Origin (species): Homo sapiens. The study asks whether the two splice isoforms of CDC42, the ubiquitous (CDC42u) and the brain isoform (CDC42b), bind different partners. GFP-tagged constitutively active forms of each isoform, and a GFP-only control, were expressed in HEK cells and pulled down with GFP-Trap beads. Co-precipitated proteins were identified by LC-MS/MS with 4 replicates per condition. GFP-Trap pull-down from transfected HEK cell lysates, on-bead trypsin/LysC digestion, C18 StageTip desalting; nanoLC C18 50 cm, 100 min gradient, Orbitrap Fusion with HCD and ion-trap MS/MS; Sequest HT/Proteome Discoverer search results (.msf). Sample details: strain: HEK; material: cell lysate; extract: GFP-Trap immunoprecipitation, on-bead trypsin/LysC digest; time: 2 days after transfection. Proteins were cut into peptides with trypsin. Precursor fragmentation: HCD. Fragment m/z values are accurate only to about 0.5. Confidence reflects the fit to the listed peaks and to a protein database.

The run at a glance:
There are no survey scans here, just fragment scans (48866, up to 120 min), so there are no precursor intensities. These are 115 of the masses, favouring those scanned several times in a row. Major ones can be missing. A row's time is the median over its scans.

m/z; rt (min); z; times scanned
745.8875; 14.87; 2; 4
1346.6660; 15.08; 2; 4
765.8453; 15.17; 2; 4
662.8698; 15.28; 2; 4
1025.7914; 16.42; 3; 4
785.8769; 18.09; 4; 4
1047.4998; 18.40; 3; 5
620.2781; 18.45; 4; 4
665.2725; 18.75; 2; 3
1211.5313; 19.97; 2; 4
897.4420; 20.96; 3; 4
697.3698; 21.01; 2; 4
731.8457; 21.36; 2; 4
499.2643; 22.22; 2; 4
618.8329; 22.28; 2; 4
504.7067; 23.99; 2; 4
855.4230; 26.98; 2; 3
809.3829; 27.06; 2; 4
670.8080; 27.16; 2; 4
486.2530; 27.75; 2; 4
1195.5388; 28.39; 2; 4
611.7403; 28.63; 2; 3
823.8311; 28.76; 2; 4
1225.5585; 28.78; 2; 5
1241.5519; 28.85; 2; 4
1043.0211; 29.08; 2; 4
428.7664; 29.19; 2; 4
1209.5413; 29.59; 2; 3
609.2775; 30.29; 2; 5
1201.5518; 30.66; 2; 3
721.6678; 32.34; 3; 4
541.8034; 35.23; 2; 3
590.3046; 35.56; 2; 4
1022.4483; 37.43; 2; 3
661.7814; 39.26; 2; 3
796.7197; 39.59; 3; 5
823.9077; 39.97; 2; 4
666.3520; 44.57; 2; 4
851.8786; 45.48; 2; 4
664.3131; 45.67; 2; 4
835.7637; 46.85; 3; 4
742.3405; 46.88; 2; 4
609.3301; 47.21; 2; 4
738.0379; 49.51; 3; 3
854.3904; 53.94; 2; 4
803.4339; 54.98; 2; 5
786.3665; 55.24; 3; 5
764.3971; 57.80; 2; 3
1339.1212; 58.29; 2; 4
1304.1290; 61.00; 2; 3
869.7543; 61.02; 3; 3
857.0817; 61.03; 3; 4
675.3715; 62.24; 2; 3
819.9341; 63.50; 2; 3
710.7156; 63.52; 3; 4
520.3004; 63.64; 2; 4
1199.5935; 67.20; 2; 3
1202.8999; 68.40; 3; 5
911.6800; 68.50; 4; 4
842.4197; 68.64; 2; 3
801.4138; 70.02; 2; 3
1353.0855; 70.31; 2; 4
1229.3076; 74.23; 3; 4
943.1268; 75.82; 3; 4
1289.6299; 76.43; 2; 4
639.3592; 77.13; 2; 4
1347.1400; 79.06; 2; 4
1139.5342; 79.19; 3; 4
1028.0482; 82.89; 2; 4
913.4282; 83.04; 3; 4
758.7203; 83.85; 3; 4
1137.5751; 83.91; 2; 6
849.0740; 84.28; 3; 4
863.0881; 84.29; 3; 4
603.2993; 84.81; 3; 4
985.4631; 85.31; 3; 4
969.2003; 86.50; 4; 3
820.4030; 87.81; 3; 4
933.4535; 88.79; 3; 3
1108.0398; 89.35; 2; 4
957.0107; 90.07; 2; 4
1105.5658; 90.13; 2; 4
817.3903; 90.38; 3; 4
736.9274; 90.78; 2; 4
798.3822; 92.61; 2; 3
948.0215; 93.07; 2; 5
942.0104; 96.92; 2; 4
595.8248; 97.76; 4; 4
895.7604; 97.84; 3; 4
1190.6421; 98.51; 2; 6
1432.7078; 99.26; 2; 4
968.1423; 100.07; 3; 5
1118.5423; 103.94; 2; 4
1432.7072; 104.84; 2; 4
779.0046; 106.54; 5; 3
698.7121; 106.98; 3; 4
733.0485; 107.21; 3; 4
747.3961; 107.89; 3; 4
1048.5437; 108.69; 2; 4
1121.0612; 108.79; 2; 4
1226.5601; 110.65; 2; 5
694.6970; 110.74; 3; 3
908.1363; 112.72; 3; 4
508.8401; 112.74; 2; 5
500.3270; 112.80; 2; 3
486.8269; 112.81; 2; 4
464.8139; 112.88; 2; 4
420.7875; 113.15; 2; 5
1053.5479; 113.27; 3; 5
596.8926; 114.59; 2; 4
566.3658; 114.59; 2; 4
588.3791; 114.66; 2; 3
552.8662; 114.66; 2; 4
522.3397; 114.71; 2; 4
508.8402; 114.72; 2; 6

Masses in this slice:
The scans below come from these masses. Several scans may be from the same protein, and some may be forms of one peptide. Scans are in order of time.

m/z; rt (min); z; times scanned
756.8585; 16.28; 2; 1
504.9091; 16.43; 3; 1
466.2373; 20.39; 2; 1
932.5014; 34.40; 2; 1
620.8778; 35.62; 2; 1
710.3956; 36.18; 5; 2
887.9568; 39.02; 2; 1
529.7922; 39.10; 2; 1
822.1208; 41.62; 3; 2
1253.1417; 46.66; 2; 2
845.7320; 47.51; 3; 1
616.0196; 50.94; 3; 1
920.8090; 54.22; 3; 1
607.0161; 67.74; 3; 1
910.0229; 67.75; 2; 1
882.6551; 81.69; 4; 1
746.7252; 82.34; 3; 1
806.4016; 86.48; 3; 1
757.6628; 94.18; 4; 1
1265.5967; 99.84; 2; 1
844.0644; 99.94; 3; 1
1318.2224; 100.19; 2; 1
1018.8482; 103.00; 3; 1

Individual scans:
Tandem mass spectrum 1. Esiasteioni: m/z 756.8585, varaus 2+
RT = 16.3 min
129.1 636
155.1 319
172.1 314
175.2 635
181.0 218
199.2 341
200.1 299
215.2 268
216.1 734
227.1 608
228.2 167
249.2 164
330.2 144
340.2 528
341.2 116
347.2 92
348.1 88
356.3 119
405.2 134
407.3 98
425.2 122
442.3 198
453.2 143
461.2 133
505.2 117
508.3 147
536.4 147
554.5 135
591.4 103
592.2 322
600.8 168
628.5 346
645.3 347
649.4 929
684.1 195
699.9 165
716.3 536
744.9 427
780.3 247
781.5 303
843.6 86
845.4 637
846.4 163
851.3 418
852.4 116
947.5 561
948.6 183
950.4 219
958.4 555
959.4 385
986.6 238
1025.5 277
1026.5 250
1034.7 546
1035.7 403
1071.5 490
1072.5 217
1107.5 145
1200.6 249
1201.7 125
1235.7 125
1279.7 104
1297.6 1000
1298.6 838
Explained peaks: [(175.2, "y1 +R"), (407.3, "y3 +CE"), (508.3, "y4 +T"), (645.3, "y5 +H"), (716.3, "y6 +A"), (845.4, "y7 +E"), (958.4, "y8 +I"), (1071.5, "y9 +L"), (536.4, "y9^2"), (1200.6, "y10 +E"), (600.8, "y10^2"), (1297.6, "y11 +P"), (649.4, "y11^2"), (216.1, "b2 +SQ"), (442.3, "b4 +PE"), (1279.7, "y11-H2O"), (425.2, "b4-NH3"), (846.4, "y7 isotope"), (959.4, "y8 isotope"), (1072.5, "y9 isotope"), (1201.7, "y10 isotope"), (1298.6, "y11 isotope")]
Peptide: SQPELIEAHTCER (highly likely)
From: Tubulin-specific chaperone D (TBCD, Q9BTW9)

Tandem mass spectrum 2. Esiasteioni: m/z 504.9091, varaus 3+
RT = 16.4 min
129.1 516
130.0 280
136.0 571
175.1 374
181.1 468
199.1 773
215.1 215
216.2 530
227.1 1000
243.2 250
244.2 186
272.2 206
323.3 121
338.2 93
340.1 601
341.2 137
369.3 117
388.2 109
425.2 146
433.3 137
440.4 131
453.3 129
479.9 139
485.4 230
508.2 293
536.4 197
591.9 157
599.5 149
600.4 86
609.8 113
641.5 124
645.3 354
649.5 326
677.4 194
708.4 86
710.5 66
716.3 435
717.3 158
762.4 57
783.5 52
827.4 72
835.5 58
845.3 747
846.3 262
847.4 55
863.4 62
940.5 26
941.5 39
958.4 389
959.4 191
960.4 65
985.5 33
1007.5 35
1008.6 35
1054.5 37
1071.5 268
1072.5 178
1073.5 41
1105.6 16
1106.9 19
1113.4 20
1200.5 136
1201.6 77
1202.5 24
The same neutral mass as scan 1, in a different charge state and at about the same time. Recurring here: scan 1's y5, y6, y7, y8, y9, y9^2, y10 and y11^2.
Explained peaks: [(175.1, "y1 +R"), (508.2, "y4 +TCE"), (645.3, "y5 +H"), (323.3, "y5^2"), (716.3, "y6 +A"), (845.3, "y7 +E"), (958.4, "y8 +I"), (479.9, "y8^2"), (1071.5, "y9 +L"), (536.4, "y9^2"), (1200.5, "y10 +E"), (649.5, "y11^2 +P"), (433.3, "y11^3"), (216.2, "b2 +SQ"), (827.4, "y7-H2O"), (940.5, "y8-H2O"), (941.5, "y8-NH3"), (1054.5, "y9-NH3"), (591.9, "y10-H2O^2"), (199.1, "b2-NH3"), (425.2, "b4-NH3"), (717.3, "y6 isotope"), (846.3, "y7 isotope"), (959.4, "y8 isotope"), (1072.5, "y9 isotope"), (1201.6, "y10 isotope")]
Peptide: SQPELIEAHTCER (highly likely)
From: Tubulin-specific chaperone D (TBCD, Q9BTW9)

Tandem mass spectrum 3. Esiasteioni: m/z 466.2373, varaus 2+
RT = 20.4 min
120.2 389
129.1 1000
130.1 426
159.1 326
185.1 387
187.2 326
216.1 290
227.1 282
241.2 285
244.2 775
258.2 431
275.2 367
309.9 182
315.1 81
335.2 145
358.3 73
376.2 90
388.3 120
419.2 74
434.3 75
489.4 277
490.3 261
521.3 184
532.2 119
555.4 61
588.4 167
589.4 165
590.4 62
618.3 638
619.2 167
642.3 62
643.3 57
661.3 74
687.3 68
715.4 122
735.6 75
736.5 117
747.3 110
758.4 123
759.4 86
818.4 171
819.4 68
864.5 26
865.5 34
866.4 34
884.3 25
Explained peaks: [(335.2, "y3 +CGR"), (434.3, "y4 +V"), (521.3, "y5 +S"), (618.3, "y6 +P"), (309.9, "y6^2"), (747.3, "y7 +E"), (818.4, "y8 +A"), (185.1, "b2 +IA"), (619.2, "y6 isotope"), (819.4, "y8 isotope")]
Peptide: IAEPSVCGR (highly likely)
From: DNA replication licensing factor MCM4 (MCM4, P33991)

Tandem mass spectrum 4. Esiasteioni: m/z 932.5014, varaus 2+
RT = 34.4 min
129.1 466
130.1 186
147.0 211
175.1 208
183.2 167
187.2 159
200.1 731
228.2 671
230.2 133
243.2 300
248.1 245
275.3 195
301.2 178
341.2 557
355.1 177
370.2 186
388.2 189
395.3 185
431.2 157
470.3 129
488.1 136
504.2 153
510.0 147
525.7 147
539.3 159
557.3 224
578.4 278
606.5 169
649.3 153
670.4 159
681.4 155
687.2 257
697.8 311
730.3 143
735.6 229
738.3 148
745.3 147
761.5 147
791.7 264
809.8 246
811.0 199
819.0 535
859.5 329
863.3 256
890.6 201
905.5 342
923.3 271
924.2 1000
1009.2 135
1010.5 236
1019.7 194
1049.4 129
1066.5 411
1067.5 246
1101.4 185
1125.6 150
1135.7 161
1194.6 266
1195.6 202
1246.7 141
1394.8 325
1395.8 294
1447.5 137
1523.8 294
Explained peaks: [(147.0, "y1 +K"), (248.1, "y2 +T"), (395.3, "y3 +F"), (1066.5, "y9"), (1194.6, "y10 +K"), (1394.8, "y12 +SL"), (697.8, "y12^2"), (1523.8, "y13 +E"), (819.0, "y14^2 +L"), (228.2, "b2 +NL"), (341.2, "b3 +L"), (470.3, "b4 +E"), (557.3, "b5 +S"), (670.4, "b6 +L"), (1125.6, "b10"), (735.6, "b13^2 +TEN"), (859.5, "b15^2 +FT"), (129.1, "y1-H2O"), (230.2, "y2-H2O"), (1049.4, "y9-NH3"), (539.3, "b5-H2O"), (200.1, "a2"), (923.3, "parent-H2O^2"), (1067.5, "y9 isotope"), (1195.6, "y10 isotope"), (1395.8, "y12 isotope")]
Peptide: NLLESLKGNRTENFTK (almost certain)
From: Poly(A) RNA polymerase, mitochondrial (MTPAP, Q9NVV4)

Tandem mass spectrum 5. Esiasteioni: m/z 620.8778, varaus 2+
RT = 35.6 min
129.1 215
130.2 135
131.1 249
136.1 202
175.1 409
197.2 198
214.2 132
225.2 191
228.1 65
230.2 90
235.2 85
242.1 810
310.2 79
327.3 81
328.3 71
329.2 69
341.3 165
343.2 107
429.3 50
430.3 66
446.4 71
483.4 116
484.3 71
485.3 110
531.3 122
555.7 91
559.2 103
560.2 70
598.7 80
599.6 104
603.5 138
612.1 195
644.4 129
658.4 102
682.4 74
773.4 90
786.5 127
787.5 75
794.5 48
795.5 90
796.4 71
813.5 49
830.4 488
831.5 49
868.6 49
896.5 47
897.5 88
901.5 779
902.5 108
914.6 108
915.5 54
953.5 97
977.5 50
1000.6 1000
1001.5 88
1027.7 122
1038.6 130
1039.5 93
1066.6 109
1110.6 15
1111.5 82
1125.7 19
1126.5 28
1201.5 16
Explained peaks: [(175.1, "y1 +R"), (446.4, "y4 +TGL"), (559.2, "y5 +L"), (658.4, "y6 +V"), (786.5, "y7 +Q"), (914.6, "y8 +Q"), (1027.7, "y9 +L"), (214.2, "b2 +GR"), (327.3, "b3 +L"), (682.4, "b6 +QQV"), (795.5, "b7 +L"), (953.5, "b9 +TG"), (1066.6, "b10 +L"), (429.3, "y4-NH3"), (897.5, "y8-NH3"), (197.2, "b2-NH3"), (310.2, "b3-NH3"), (868.6, "a8"), (1038.6, "a10"), (612.1, "parent-H2O^2"), (787.5, "y7 isotope"), (915.5, "y8 isotope")]
Peptide: GRLQQVLTGLR (almost certain)
From: Tubulin-specific chaperone D (TBCD, Q9BTW9)

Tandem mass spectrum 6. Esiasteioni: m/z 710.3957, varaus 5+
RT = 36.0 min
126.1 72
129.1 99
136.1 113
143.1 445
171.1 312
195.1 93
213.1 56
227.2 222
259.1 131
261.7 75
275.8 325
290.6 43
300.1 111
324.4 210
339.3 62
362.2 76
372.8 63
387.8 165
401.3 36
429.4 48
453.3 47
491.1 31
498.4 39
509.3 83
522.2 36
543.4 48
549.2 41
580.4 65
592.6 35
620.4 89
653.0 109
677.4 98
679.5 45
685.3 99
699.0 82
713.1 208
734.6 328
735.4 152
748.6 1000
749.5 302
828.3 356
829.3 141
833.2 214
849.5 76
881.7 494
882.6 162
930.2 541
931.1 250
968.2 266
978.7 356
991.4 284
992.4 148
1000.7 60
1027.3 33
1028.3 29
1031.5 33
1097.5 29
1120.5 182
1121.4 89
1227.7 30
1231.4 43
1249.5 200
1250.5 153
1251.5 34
Explained peaks: [(580.4, "y5"), (290.6, "y5^2"), (677.4, "y6 +P"), (387.8, "y7^2 +P"), (1227.7, "y12"), (833.2, "y16^2"), (881.7, "y17^2 +P"), (930.2, "y18^2 +P"), (620.4, "y18^3"), (978.7, "y19^2 +P"), (653.0, "y19^3"), (1027.3, "y20^2 +P"), (685.3, "y20^3"), (968.2, "y29^3"), (143.1, "b3^2 +GR[Methyl]G"), (453.3, "b5 +AP"), (227.2, "b5^2"), (275.8, "b6^2 +P"), (324.4, "b7^2 +P"), (372.8, "b8^2 +P"), (713.1, "b15^2"), (748.6, "b16^2 +A"), (991.4, "b21^2")]
Peptide: GR[Methyl]GAPPPPPSRAPTAAPPPPPPSRPSVAVPPPPPNR (more likely than not)
From: Actin nucleation-promoting factor WASL (WASL, O00401), if the peptide is right

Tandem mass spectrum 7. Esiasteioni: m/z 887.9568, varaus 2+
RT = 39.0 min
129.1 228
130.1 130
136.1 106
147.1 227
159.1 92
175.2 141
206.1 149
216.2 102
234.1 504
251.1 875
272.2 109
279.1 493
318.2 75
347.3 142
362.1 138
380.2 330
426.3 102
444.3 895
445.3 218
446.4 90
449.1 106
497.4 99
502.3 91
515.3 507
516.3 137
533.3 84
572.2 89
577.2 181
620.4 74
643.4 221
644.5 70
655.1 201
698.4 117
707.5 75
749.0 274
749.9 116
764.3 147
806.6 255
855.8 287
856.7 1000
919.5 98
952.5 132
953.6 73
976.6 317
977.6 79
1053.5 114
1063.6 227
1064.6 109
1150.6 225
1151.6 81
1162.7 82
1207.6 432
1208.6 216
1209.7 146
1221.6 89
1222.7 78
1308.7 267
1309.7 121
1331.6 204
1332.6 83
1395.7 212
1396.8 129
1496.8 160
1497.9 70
Explained peaks: [(147.1, "y1 +K"), (234.1, "y2 +S"), (347.3, "y3 +L"), (444.3, "y4 +P"), (515.3, "y5 +A"), (643.4, "y6 +K"), (806.6, "y7 +Y"), (919.5, "y8 +L"), (976.6, "y9 +G"), (1063.6, "y10 +S"), (1150.6, "y11 +S"), (1207.6, "y12 +G"), (1308.7, "y13 +T"), (655.1, "y13^2"), (1395.7, "y14 +S"), (698.4, "y14^2"), (1496.8, "y15 +T"), (749.0, "y15^2"), (279.1, "b2 +MF"), (380.2, "b3 +T"), (1331.6, "b13"), (129.1, "y1-H2O"), (216.2, "y2-H2O"), (426.3, "y4-H2O"), (497.4, "y5-H2O"), (362.1, "b3-H2O"), (449.1, "b4-H2O"), (251.1, "a2"), (136.1, "Imm-Y"), (445.3, "y4 isotope"), (516.3, "y5 isotope"), (644.5, "y6 isotope"), (977.6, "y9 isotope"), (1064.6, "y10 isotope"), (1151.6, "y11 isotope"), (1208.6, "y12 isotope"), (1309.7, "y13 isotope"), (1332.6, "b13 isotope"), (1396.8, "y14 isotope"), (1497.9, "y15 isotope")]
Peptide: MFTSTGSSGLYKAPLSK (almost certain)
From: Ubiquitin-associated domain-containing protein 2 (UBAC2, Q8NBM4)

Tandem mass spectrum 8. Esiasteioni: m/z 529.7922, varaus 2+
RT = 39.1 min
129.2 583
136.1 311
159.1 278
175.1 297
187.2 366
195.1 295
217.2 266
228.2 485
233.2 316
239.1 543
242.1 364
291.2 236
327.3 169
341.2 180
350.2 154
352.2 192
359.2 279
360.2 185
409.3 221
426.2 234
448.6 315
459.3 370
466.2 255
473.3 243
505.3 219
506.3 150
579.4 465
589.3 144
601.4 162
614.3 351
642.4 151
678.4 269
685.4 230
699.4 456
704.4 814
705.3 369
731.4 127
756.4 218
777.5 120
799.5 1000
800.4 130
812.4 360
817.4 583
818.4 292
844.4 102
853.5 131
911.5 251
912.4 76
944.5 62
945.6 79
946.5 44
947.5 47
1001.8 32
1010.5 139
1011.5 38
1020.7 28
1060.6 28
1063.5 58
Explained peaks: [(175.1, "y1 +R"), (360.2, "y3 +NA"), (473.3, "y4 +L"), (601.4, "y5 +Q"), (704.4, "y6 +C"), (817.4, "y7 +I"), (409.3, "y7^2"), (466.2, "y8^2 +I"), (129.2, "b2 +AG"), (242.1, "b3 +I"), (699.4, "b7"), (228.2, "y2-H2O"), (327.3, "a4"), (705.3, "y6 isotope"), (818.4, "y7 isotope")]
Peptide: AGIICQLNAR (highly likely)
From: DNA replication licensing factor MCM4 (MCM4, P33991)

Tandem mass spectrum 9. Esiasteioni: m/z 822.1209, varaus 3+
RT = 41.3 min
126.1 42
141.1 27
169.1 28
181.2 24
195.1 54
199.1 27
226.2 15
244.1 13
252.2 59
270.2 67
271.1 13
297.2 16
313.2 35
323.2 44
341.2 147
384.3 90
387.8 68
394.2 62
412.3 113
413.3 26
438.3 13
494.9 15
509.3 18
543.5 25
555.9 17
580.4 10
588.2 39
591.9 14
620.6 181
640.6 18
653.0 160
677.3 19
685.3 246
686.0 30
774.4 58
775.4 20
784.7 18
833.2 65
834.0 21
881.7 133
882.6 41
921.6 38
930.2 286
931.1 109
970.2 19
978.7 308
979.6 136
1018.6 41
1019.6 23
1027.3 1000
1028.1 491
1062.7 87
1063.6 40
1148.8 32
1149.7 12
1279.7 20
Explained peaks: [(774.4, "y7"), (387.8, "y7^2"), (833.2, "y16^2"), (881.7, "y17^2 +P"), (930.2, "y18^2 +P"), (620.6, "y18^3"), (978.7, "y19^2 +P"), (653.0, "y19^3"), (1027.3, "y20^2 +P"), (1062.7, "y21^2 +A"), (1148.8, "y23^2 +TA"), (169.1, "b2 +AP"), (270.2, "b3 +T"), (341.2, "b4 +A"), (412.3, "b5 +A"), (509.3, "b6 +P"), (252.2, "b3-H2O"), (323.2, "b4-H2O"), (394.2, "b5-H2O"), (141.1, "a2"), (313.2, "a4"), (384.3, "a5"), (685.3, "b8-H2O or y20^3"), (413.3, "b5 isotope"), (775.4, "y7 isotope")]
Peptide: APTAAPPPPPPSRPSVAVPPPPPNR (almost certain)
From: Actin nucleation-promoting factor WASL (WASL, O00401)

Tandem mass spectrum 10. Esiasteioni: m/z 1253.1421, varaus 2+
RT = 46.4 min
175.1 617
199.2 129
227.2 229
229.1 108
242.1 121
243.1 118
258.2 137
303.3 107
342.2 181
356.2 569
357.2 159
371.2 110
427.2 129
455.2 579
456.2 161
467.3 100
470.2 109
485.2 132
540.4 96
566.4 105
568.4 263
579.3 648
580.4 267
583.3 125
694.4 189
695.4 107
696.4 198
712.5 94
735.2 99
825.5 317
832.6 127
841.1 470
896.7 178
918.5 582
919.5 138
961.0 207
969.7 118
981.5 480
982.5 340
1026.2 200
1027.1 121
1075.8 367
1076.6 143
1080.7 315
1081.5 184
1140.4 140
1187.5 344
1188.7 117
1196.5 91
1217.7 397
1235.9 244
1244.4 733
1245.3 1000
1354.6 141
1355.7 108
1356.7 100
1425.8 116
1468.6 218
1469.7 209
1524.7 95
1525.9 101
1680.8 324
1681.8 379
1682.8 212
Explained peaks: [(175.1, "y1 +R"), (918.5, "y8"), (1680.8, "y15"), (841.1, "y15^2"), (243.1, "b2 +EL"), (371.2, "b3 +Q"), (470.2, "b4 +V"), (583.3, "b5 +I"), (696.4, "b6 +L"), (825.5, "b7 +E"), (566.4, "b5-NH3"), (1244.4, "parent-H2O^2"), (919.5, "y8 isotope"), (1681.8, "y15 isotope")]
Peptide: ELQVILESM[+15.9949]VSLTQELCPVAMR (highly likely)
From: Capping protein, Arp2/3 and myosin-I linker protein 3 (CARMIL3, Q8ND23)

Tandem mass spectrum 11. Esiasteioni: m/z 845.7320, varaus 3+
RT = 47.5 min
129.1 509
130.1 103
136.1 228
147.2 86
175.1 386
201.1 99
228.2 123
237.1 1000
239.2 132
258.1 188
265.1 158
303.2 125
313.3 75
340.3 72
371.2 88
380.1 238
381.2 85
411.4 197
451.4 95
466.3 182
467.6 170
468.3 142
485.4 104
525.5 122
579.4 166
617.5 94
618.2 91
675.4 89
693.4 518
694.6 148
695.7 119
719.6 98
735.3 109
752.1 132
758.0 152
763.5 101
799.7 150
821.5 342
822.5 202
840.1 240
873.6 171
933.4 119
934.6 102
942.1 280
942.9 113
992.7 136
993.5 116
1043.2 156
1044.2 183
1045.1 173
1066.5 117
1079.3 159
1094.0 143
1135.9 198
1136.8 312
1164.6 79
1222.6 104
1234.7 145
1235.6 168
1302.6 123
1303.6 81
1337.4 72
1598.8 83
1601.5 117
Explained peaks: [(175.1, "y1 +R"), (303.2, "y2 +K"), (466.3, "y3 +Y"), (579.4, "y4 +I"), (693.4, "y5 +N"), (821.5, "y6 +K"), (411.4, "y6^2"), (934.6, "y7 +I"), (525.5, "y8^2 +D"), (1164.6, "y9 +D"), (1598.8, "y13"), (873.6, "y14^2 +F"), (942.1, "y15^2 +H"), (992.7, "y16^2 +T"), (1043.2, "y17^2 +T"), (719.6, "y18^3 +A"), (1135.9, "y19^2 +D"), (265.1, "b2 +TY"), (380.1, "b3 +D"), (1066.5, "b9"), (1601.5, "b14"), (675.4, "y5-H2O"), (237.1, "a2"), (840.1, "parent-H2O^3"), (136.1, "Imm-Y"), (381.2, "b3 isotope"), (694.6, "y5 isotope"), (822.5, "y6 isotope")]
Peptide: TYDATTHFETTCDDIKNIYKR (highly likely)
From: Rab GDP dissociation inhibitor beta (GDI2, P50395)

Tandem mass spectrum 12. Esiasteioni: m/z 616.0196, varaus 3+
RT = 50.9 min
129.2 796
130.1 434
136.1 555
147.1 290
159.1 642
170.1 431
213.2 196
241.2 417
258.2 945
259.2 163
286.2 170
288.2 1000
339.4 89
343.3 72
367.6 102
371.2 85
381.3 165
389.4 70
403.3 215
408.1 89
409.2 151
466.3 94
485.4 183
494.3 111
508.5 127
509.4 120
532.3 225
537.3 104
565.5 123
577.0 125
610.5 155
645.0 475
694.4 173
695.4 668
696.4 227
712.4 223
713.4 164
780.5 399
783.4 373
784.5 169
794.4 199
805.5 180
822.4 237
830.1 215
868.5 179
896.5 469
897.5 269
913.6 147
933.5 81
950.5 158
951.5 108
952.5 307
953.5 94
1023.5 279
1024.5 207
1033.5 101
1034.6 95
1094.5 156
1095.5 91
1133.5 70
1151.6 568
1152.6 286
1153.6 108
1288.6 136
Explained peaks: [(147.1, "y1 +K"), (494.3, "y4 +SFL"), (694.4, "y6 +EA"), (822.4, "y7 +Q"), (950.5, "y8 +K"), (532.3, "y9^2 +L"), (213.2, "b2 +VL"), (712.4, "b6"), (783.4, "b7 +A"), (896.5, "b8 +L"), (577.0, "b10^2 +KQ"), (794.4, "b14^2"), (389.4, "y3-H2O"), (933.5, "y8-NH3"), (466.3, "b4-H2O"), (695.4, "b6-NH3"), (696.4, "b6-NH3 isotope"), (784.5, "b7 isotope"), (897.5, "b8 isotope"), (951.5, "y8 isotope")]
Peptide: VLRDVEALKQEASFLK (almost certain)
From: Conserved oligomeric Golgi complex subunit 7 (COG7, P83436)

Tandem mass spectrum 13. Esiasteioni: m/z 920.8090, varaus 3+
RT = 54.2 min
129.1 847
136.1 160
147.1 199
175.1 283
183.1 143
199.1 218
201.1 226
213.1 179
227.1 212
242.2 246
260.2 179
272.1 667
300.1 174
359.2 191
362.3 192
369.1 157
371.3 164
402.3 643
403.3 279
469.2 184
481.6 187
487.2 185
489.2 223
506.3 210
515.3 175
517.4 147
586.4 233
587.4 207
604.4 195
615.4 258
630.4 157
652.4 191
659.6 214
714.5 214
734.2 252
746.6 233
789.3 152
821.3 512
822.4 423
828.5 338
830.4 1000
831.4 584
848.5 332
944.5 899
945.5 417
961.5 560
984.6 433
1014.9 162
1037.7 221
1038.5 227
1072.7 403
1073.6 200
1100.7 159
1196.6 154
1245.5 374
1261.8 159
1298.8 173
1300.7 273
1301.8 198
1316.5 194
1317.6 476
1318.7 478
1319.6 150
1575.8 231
Explained peaks: [(175.1, "y1 +R"), (604.4, "y5"), (830.4, "y7 +PE"), (944.5, "y8 +N"), (1072.7, "y9 +K"), (1300.7, "y11 +DI"), (1196.6, "y22^2"), (1245.5, "y23^2 +P"), (272.1, "b2 +RD"), (369.1, "b3 +P"), (734.2, "b7"), (848.5, "b8 +N"), (961.5, "b9 +L"), (481.6, "b9^2"), (1575.8, "b15"), (1014.9, "b19^2"), (129.1, "a1"), (586.4, "y5-H2O or b11-H2O^2"), (831.4, "y7 isotope"), (945.5, "y8 isotope"), (1073.6, "y9 isotope"), (1301.8, "y11 isotope")]
Peptide: RDPPNGPNLPMATVDIKNPEITTNR (almost certain)
From: Actin nucleation-promoting factor WASL (WASL, O00401)

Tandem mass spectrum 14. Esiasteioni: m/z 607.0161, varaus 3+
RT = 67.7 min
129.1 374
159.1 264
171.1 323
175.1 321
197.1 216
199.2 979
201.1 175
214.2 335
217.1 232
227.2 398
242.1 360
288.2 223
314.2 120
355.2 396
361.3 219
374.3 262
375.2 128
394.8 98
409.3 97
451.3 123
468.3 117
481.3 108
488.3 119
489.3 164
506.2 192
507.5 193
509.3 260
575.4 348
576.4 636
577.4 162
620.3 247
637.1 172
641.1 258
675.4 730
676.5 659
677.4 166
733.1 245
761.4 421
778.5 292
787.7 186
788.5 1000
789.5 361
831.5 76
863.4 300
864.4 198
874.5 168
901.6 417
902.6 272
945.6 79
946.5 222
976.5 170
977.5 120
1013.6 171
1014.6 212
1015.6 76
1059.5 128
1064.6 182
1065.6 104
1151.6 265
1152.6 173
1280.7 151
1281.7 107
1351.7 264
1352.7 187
Explained peaks: [(175.1, "y1 +R"), (374.3, "y3 +KA"), (489.3, "y4 +D"), (675.4, "y6 +VS"), (788.5, "y7 +I"), (394.8, "y7^2"), (901.6, "y8 +L"), (1064.6, "y9 +Y"), (1151.6, "y10 +S"), (1280.7, "y11 +E"), (641.1, "y11^2"), (1351.7, "y12 +A"), (733.1, "y13^2 +I"), (227.2, "b2 +IL"), (355.2, "b3 +Q"), (468.3, "b4 +I"), (787.7, "b14^2"), (1013.6, "b9-H2O"), (1014.6, "b9-NH3"), (507.5, "b9-H2O^2"), (778.5, "b14-H2O^2"), (199.2, "a2"), (576.4, "y5 or y10^2"), (789.5, "y7 isotope"), (902.6, "y8 isotope"), (1015.6, "b9-NH3 isotope"), (1065.6, "y9 isotope"), (1152.6, "y10 isotope"), (1281.7, "y11 isotope"), (1352.7, "y12 isotope")]
Peptide: ILQIAESYLIVSDKAR (almost certain)
From: Tubulin-specific chaperone D (TBCD, Q9BTW9)

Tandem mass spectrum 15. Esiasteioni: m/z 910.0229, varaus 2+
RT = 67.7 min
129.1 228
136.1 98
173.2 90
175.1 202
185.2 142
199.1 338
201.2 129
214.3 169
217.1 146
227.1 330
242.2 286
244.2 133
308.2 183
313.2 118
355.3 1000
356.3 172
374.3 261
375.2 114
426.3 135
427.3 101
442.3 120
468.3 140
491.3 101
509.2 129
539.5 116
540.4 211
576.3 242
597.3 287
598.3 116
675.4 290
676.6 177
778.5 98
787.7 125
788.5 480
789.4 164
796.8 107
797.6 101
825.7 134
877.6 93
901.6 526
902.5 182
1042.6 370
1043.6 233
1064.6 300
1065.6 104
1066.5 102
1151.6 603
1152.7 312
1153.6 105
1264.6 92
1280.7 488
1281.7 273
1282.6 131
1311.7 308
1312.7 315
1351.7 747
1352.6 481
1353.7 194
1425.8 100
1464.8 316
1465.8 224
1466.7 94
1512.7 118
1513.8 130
The same neutral mass as scan 14, in a different charge state and at about the same time. Shared peaks include scan 14's y1, y3, y6, y7, y9, y10, y11 and y12.
Explained peaks: [(175.1, "y1 +R"), (374.3, "y3 +KA"), (576.3, "y5 +SD"), (675.4, "y6 +V"), (788.5, "y7 +I"), (1064.6, "y9 +YL"), (1151.6, "y10 +S"), (1280.7, "y11 +E"), (1351.7, "y12 +A"), (1464.8, "y13 +I"), (227.1, "b2 +IL"), (355.3, "b3 +Q"), (468.3, "b4 +I"), (539.5, "b5 +A"), (1312.7, "b12-H2O"), (199.1, "a2"), (136.1, "Imm-Y"), (789.4, "y7 isotope"), (1065.6, "y9 isotope"), (1152.7, "y10 isotope"), (1281.7, "y11 isotope"), (1352.6, "y12 isotope"), (1465.8, "y13 isotope")]
Peptide: ILQIAESYLIVSDKAR (almost certain)
From: Tubulin-specific chaperone D (TBCD, Q9BTW9)

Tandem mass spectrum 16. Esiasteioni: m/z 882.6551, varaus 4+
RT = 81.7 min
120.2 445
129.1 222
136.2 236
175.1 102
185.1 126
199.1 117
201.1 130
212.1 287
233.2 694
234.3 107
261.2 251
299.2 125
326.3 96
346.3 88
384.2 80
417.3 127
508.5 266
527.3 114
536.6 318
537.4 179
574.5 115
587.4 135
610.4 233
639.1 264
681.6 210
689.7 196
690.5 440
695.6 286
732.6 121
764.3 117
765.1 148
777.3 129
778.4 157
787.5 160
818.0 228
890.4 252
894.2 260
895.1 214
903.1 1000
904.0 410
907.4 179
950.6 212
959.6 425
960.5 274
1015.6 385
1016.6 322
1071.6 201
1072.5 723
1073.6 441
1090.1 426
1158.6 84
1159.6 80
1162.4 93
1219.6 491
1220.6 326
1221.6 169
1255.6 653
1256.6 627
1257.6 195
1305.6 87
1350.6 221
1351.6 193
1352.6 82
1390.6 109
Explained peaks: [(587.4, "y6"), (690.5, "y7 +C"), (1015.6, "y10 +PDI"), (508.5, "y10^2"), (1072.5, "y11 +G"), (1219.6, "y12 +F"), (610.4, "y12^2"), (1350.6, "y13 +M"), (732.6, "y14^2 +I"), (261.2, "b2 +LF"), (787.5, "b7"), (1305.6, "b23^2"), (129.1, "y1-H2O"), (233.2, "a2"), (120.2, "Imm-F"), (136.2, "Imm-Y"), (1073.6, "y11 isotope"), (1220.6, "y12 isotope"), (1351.6, "y13 isotope")]
Peptide: LFPNSLDQTDMHGDSEYNIMFGPDICGPGTKK (highly likely)
From: Calreticulin (CALR, P27797)

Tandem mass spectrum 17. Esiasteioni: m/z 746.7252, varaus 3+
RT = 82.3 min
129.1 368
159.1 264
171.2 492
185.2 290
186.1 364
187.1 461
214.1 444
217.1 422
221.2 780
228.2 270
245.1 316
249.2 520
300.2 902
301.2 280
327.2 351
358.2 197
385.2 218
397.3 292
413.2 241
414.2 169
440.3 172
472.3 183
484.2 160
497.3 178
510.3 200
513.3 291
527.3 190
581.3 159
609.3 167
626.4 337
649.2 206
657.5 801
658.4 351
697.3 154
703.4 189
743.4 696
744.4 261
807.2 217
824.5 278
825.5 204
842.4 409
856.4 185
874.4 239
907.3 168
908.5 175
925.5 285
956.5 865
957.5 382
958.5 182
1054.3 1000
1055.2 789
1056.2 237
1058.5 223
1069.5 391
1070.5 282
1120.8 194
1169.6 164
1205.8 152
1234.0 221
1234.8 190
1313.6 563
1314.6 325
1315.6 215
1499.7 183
Explained peaks: [(397.3, "y3 +HIK"), (743.4, "y6 +NCE"), (842.4, "y7 +V"), (956.5, "y8 +N"), (1069.5, "y9 +L"), (1313.6, "y11 +PF"), (657.5, "y11^2"), (1499.7, "y13 +GE"), (807.2, "y14^2 +I"), (856.4, "y15^2 +V"), (171.2, "b2 +LG"), (300.2, "b3 +E"), (413.2, "b4 +I"), (527.3, "b5 +N"), (626.4, "b6 +V"), (925.5, "b9 +IGE"), (1169.6, "b11 +PF"), (129.1, "y1-H2O"), (824.5, "y7-H2O"), (510.3, "b5-NH3"), (908.5, "b9-NH3"), (385.2, "a4"), (744.4, "y6 isotope"), (957.5, "y8 isotope"), (1070.5, "y9 isotope"), (1314.6, "y11 isotope")]
Peptide: LGEINVIGEPFLNVNCEHIK (highly likely)
From: DNA replication licensing factor MCM4 (MCM4, P33991)

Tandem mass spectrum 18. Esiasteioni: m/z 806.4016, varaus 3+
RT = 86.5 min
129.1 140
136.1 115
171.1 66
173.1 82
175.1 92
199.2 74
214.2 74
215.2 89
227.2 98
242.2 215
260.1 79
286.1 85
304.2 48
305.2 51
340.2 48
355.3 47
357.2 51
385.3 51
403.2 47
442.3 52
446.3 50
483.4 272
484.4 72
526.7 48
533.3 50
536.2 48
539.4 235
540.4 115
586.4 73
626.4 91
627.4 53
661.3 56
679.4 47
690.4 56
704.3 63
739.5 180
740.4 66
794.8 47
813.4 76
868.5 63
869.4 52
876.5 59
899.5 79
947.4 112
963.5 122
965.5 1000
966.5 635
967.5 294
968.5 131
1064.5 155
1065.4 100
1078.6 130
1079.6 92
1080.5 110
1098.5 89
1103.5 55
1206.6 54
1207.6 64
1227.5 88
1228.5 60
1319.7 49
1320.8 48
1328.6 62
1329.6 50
Explained peaks: [(305.2, "y3 +SAK"), (442.3, "y4 +H"), (539.4, "y5 +P"), (626.4, "y6 +S"), (739.5, "y7 +L"), (868.5, "y8 +E"), (965.5, "y9 +P"), (483.4, "y9^2"), (1078.6, "y10 +I"), (1206.6, "y11 +Q"), (1319.7, "y12 +L"), (173.1, "b2 +AT"), (304.2, "b3 +M"), (533.3, "b5 +QT"), (1098.5, "b10"), (129.1, "y1-H2O"), (286.1, "b3-H2O"), (679.4, "b6-NH3"), (1080.5, "b10-H2O"), (136.1, "Imm-Y"), (740.4, "y7 isotope"), (966.5, "y9 isotope"), (1079.6, "y10 isotope"), (1320.8, "y12 isotope")]
Peptide: ATMQTYCDAILQIPELSPHSAK (highly likely)
From: Conserved oligomeric Golgi complex subunit 7 (COG7, P83436)

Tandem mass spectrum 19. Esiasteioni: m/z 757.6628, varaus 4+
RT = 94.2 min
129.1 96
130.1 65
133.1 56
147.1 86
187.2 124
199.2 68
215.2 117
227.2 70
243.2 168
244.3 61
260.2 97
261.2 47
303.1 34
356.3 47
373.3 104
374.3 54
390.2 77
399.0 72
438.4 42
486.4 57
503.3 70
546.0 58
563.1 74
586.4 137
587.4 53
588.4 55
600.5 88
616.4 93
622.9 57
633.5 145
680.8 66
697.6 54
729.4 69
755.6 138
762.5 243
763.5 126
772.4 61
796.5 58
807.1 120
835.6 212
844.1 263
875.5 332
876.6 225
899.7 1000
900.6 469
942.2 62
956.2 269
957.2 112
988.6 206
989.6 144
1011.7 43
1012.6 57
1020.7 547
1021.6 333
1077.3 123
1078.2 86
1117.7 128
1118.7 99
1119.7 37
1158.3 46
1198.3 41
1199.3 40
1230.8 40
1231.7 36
Explained peaks: [(147.1, "y1 +K"), (260.2, "y2 +L"), (373.3, "y3 +L"), (486.4, "y4 +L"), (633.5, "y5 +F"), (762.5, "y6 +E"), (875.5, "y7 +L"), (438.4, "y7^2"), (988.6, "y8 +I"), (1117.7, "y9 +E"), (1230.8, "y10 +L"), (215.2, "b2 +TL"), (755.6, "b14^2"), (807.1, "b15^2 +C"), (835.6, "b16^2 +G"), (899.7, "b17^2 +Q"), (956.2, "b18^2 +L"), (1020.7, "b19^2 +E"), (1077.3, "b20^2 +I"), (1198.3, "b22^2 +LE"), (129.1, "y1-H2O"), (243.2, "y2-NH3"), (356.3, "y3-NH3"), (844.1, "y15-H2O^2"), (1011.7, "b19-H2O^2"), (586.4, "a6"), (187.2, "a2 or y3^2"), (763.5, "y6 isotope"), (876.6, "y7 isotope"), (989.6, "y8 isotope"), (1118.7, "y9 isotope"), (1231.7, "y10 isotope")]
Peptide: TLEGGRKPLHYAADCGQLEILEFLLLK (highly likely)
From: Myotrophin (MTPN, P58546)

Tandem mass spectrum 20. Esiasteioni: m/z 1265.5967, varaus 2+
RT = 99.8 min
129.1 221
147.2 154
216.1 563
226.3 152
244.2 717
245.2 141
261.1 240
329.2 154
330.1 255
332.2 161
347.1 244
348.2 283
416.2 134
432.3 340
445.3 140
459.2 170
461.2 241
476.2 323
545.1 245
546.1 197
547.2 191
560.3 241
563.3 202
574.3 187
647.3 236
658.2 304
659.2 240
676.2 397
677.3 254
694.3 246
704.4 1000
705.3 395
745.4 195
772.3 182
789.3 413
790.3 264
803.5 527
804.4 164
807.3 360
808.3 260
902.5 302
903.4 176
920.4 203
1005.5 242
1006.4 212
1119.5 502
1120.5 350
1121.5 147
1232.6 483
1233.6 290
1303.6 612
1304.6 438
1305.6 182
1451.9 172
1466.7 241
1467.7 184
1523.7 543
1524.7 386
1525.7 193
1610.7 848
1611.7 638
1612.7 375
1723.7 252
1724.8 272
Explained peaks: [(147.2, "y1 +K"), (244.2, "y2 +P"), (432.3, "y4 +GM"), (560.3, "y5 +Q"), (647.3, "y6 +S"), (704.4, "y7 +G"), (803.5, "y8 +V"), (902.5, "y9 +V"), (1005.5, "y10 +C"), (1119.5, "y11 +N"), (1232.6, "y12 +L"), (1303.6, "y13 +A"), (1466.7, "y14 +Y"), (1523.7, "y15 +G"), (1610.7, "y16 +S"), (1723.7, "y17 +I"), (216.1, "b2 +SQ"), (347.1, "b3 +M"), (476.2, "b4 +E"), (563.3, "b5 +S"), (694.3, "b6 +M"), (807.3, "b7 +L"), (920.4, "b8 +I"), (1525.7, "b14"), (129.1, "y1-H2O"), (329.2, "b3-H2O"), (330.1, "b3-NH3"), (459.2, "b4-NH3"), (545.1, "b5-H2O"), (676.2, "b6-H2O"), (789.3, "b7-H2O"), (705.3, "y7 isotope"), (804.4, "y8 isotope"), (1120.5, "y11 isotope"), (1233.6, "y12 isotope"), (1304.6, "y13 isotope"), (1467.7, "y14 isotope"), (1524.7, "y15 isotope"), (1611.7, "y16 isotope"), (1724.8, "y17 isotope")]
Peptide: SQMESMLISGYALNCVVGSQGMPK (highly likely)
From: T-complex protein 1 subunit alpha (TCP1, P17987)

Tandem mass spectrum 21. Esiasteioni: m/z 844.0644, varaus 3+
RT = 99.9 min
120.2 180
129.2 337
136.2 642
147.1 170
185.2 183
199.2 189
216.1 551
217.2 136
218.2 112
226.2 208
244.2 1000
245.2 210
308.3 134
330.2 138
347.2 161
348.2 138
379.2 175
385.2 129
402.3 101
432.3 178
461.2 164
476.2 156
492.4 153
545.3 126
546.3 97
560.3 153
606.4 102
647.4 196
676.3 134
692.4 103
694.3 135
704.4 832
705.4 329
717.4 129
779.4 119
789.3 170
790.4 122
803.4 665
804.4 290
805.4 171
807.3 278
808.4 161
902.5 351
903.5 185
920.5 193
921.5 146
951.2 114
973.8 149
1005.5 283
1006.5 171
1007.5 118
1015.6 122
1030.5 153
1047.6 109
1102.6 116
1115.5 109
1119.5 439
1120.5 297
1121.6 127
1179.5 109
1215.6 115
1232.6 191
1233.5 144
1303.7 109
Same neutral mass as scan 20, at another charge and at about the same time. The peaks in common include scan 20's y6, y7, y8, y9, y10, y11, y12 and y13.
Explained peaks: [(147.1, "y1 +K"), (244.2, "y2 +P"), (432.3, "y4 +GM"), (560.3, "y5 +Q"), (647.4, "y6 +S"), (704.4, "y7 +G"), (803.4, "y8 +V"), (402.3, "y8^2"), (902.5, "y9 +V"), (1005.5, "y10 +C"), (1119.5, "y11 +N"), (1232.6, "y12 +L"), (1303.7, "y13 +A"), (216.1, "b2 +SQ"), (347.2, "b3 +M"), (476.2, "b4 +E"), (694.3, "b6 +SM"), (807.3, "b7 +L"), (920.5, "b8 +I"), (129.2, "y1-H2O"), (226.2, "y2-H2O"), (1102.6, "y11-NH3"), (1215.6, "y12-NH3"), (199.2, "b2-NH3"), (545.3, "b5-H2O"), (676.3, "b6-H2O"), (789.3, "b7-H2O"), (779.4, "a7"), (136.2, "Imm-Y"), (705.4, "y7 isotope"), (804.4, "y8 isotope"), (808.4, "b7 isotope"), (903.5, "y9 isotope"), (921.5, "b8 isotope"), (1006.5, "y10 isotope"), (1120.5, "y11 isotope"), (1233.5, "y12 isotope")]
Peptide: SQMESMLISGYALNCVVGSQGMPK (highly likely)
From: T-complex protein 1 subunit alpha (TCP1, P17987)

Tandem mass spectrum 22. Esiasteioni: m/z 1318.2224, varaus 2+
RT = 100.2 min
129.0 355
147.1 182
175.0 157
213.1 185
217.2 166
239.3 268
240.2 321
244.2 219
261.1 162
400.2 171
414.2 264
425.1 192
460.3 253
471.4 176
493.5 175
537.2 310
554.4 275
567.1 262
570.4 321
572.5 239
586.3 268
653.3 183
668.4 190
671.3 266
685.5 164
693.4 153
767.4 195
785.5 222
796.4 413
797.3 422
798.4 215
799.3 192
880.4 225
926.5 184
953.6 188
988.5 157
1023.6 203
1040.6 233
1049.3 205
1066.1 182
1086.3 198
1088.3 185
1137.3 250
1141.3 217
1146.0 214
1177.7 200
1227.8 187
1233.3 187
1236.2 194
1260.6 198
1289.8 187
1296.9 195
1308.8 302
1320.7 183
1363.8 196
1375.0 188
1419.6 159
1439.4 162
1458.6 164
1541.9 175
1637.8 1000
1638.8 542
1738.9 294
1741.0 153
Explained peaks: [(147.1, "y1 +K"), (693.4, "y6"), (953.6, "y8 +LF"), (1040.6, "y9 +S"), (1637.8, "y14"), (1738.9, "y15 +T"), (926.5, "y16^2 +L"), (414.2, "b4"), (671.3, "b7 +GSL"), (129.0, "y1-H2O"), (1023.6, "y9-NH3"), (653.3, "b7-H2O"), (767.4, "b8-NH3"), (880.4, "b9-NH3"), (1308.8, "parent-H2O^2"), (1638.8, "y14 isotope")]
Peptide: VTNVGSLLLTPQENESLFTFLGKK (highly likely)
From: Actin nucleation-promoting factor WASL (WASL, O00401)

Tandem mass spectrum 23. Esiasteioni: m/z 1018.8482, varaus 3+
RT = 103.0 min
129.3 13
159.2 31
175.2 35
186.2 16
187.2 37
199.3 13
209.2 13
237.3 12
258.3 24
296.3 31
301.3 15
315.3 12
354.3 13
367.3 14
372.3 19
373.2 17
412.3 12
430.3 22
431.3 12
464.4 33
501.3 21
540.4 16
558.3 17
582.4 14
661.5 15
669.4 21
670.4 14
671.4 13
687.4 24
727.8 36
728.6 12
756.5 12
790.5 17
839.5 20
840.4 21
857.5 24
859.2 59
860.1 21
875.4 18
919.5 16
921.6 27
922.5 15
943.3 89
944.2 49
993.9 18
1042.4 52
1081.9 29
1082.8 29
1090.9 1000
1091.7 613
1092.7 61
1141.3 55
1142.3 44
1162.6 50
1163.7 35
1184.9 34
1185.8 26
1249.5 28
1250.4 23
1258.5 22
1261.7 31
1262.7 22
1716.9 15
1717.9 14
Explained peaks: [(175.2, "y1 +R"), (661.5, "y5"), (790.5, "y6 +E"), (921.6, "y7 +M"), (1162.6, "y10 +GAL"), (1261.7, "y11 +V"), (859.2, "y16^2"), (943.3, "y18^2 +PA"), (1042.4, "y20^2 +PT"), (1090.9, "y21^2 +P"), (727.8, "y21^3"), (1141.3, "y22^2 +T"), (1184.9, "y23^2 +S"), (1249.5, "y24^2 +E"), (187.2, "b2 +SV"), (258.3, "b3 +A"), (430.3, "b5 +DG"), (558.3, "b6 +Q"), (687.4, "b7 +E"), (669.4, "b7-H2O"), (857.5, "b9-H2O"), (159.2, "a2"), (922.5, "y7 isotope"), (1163.7, "y10 isotope"), (1262.7, "y11 isotope")]
Peptide: SVADGQESTPPTPAPTSGIVGALMEVMQKR (almost certain)
From: Actin nucleation-promoting factor WASL (WASL, O00401)

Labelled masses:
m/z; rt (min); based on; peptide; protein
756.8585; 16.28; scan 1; SQPELIEAHTCER; TBCD
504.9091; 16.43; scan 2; SQPELIEAHTCER; TBCD
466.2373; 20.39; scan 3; IAEPSVCGR; MCM4
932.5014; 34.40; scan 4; NLLESLKGNRTENFTK; MTPAP
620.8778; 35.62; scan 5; GRLQQVLTGLR; TBCD
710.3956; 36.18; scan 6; GR[Methyl]GAPPPPPSRAPTAAPPPPPPSRPSVAVPPPPPNR (uncertain); WASL, if the peptide is right
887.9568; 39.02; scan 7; MFTSTGSSGLYKAPLSK; UBAC2
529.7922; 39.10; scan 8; AGIICQLNAR; MCM4
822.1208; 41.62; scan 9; APTAAPPPPPPSRPSVAVPPPPPNR; WASL
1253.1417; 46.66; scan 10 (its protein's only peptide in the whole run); ELQVILESM[+15.9949]VSLTQELCPVAMR; CARMIL3 (rests on one peptide)
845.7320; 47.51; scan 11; TYDATTHFETTCDDIKNIYKR; GDI2
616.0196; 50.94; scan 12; VLRDVEALKQEASFLK; COG7
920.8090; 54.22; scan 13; RDPPNGPNLPMATVDIKNPEITTNR; WASL
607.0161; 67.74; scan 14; ILQIAESYLIVSDKAR; TBCD
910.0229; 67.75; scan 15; ILQIAESYLIVSDKAR; TBCD
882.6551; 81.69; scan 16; LFPNSLDQTDMHGDSEYNIMFGPDICGPGTKK; CALR
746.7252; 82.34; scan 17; LGEINVIGEPFLNVNCEHIK; MCM4
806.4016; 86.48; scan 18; ATMQTYCDAILQIPELSPHSAK; COG7
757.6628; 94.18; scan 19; TLEGGRKPLHYAADCGQLEILEFLLLK; MTPN
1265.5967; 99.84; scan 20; SQMESMLISGYALNCVVGSQGMPK; TCP1
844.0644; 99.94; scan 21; SQMESMLISGYALNCVVGSQGMPK; TCP1
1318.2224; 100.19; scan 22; VTNVGSLLLTPQENESLFTFLGKK; WASL
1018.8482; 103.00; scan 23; SVADGQESTPPTPAPTSGIVGALMEVMQKR; WASL

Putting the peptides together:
- Scans 1, 2, 5, 14 and 15: 3 peptides of Tubulin-specific chaperone D (TBCD, Q9BTW9). These scans cover residues 189-204, 789-799 and 889-901 of its 1192 residues.
- Scans 3, 8 and 17: 3 peptides of DNA replication licensing factor MCM4 (MCM4, P33991). These scans cover residues 197-216, 322-330 and 601-610 of its 863 residues.
- Scans 9, 13, 22 and 23: 4 peptides of Actin nucleation-promoting factor WASL (WASL, O00401). These scans cover residues 14-37, 149-173, 317-341 and 449-478 of its 505 residues. Scan 6 may belong here too.
- Scans 12 and 18: 2 peptides of Conserved oligomeric Golgi complex subunit 7 (COG7, P83436). These scans cover residues 69-84 and 688-709 of its 770 residues.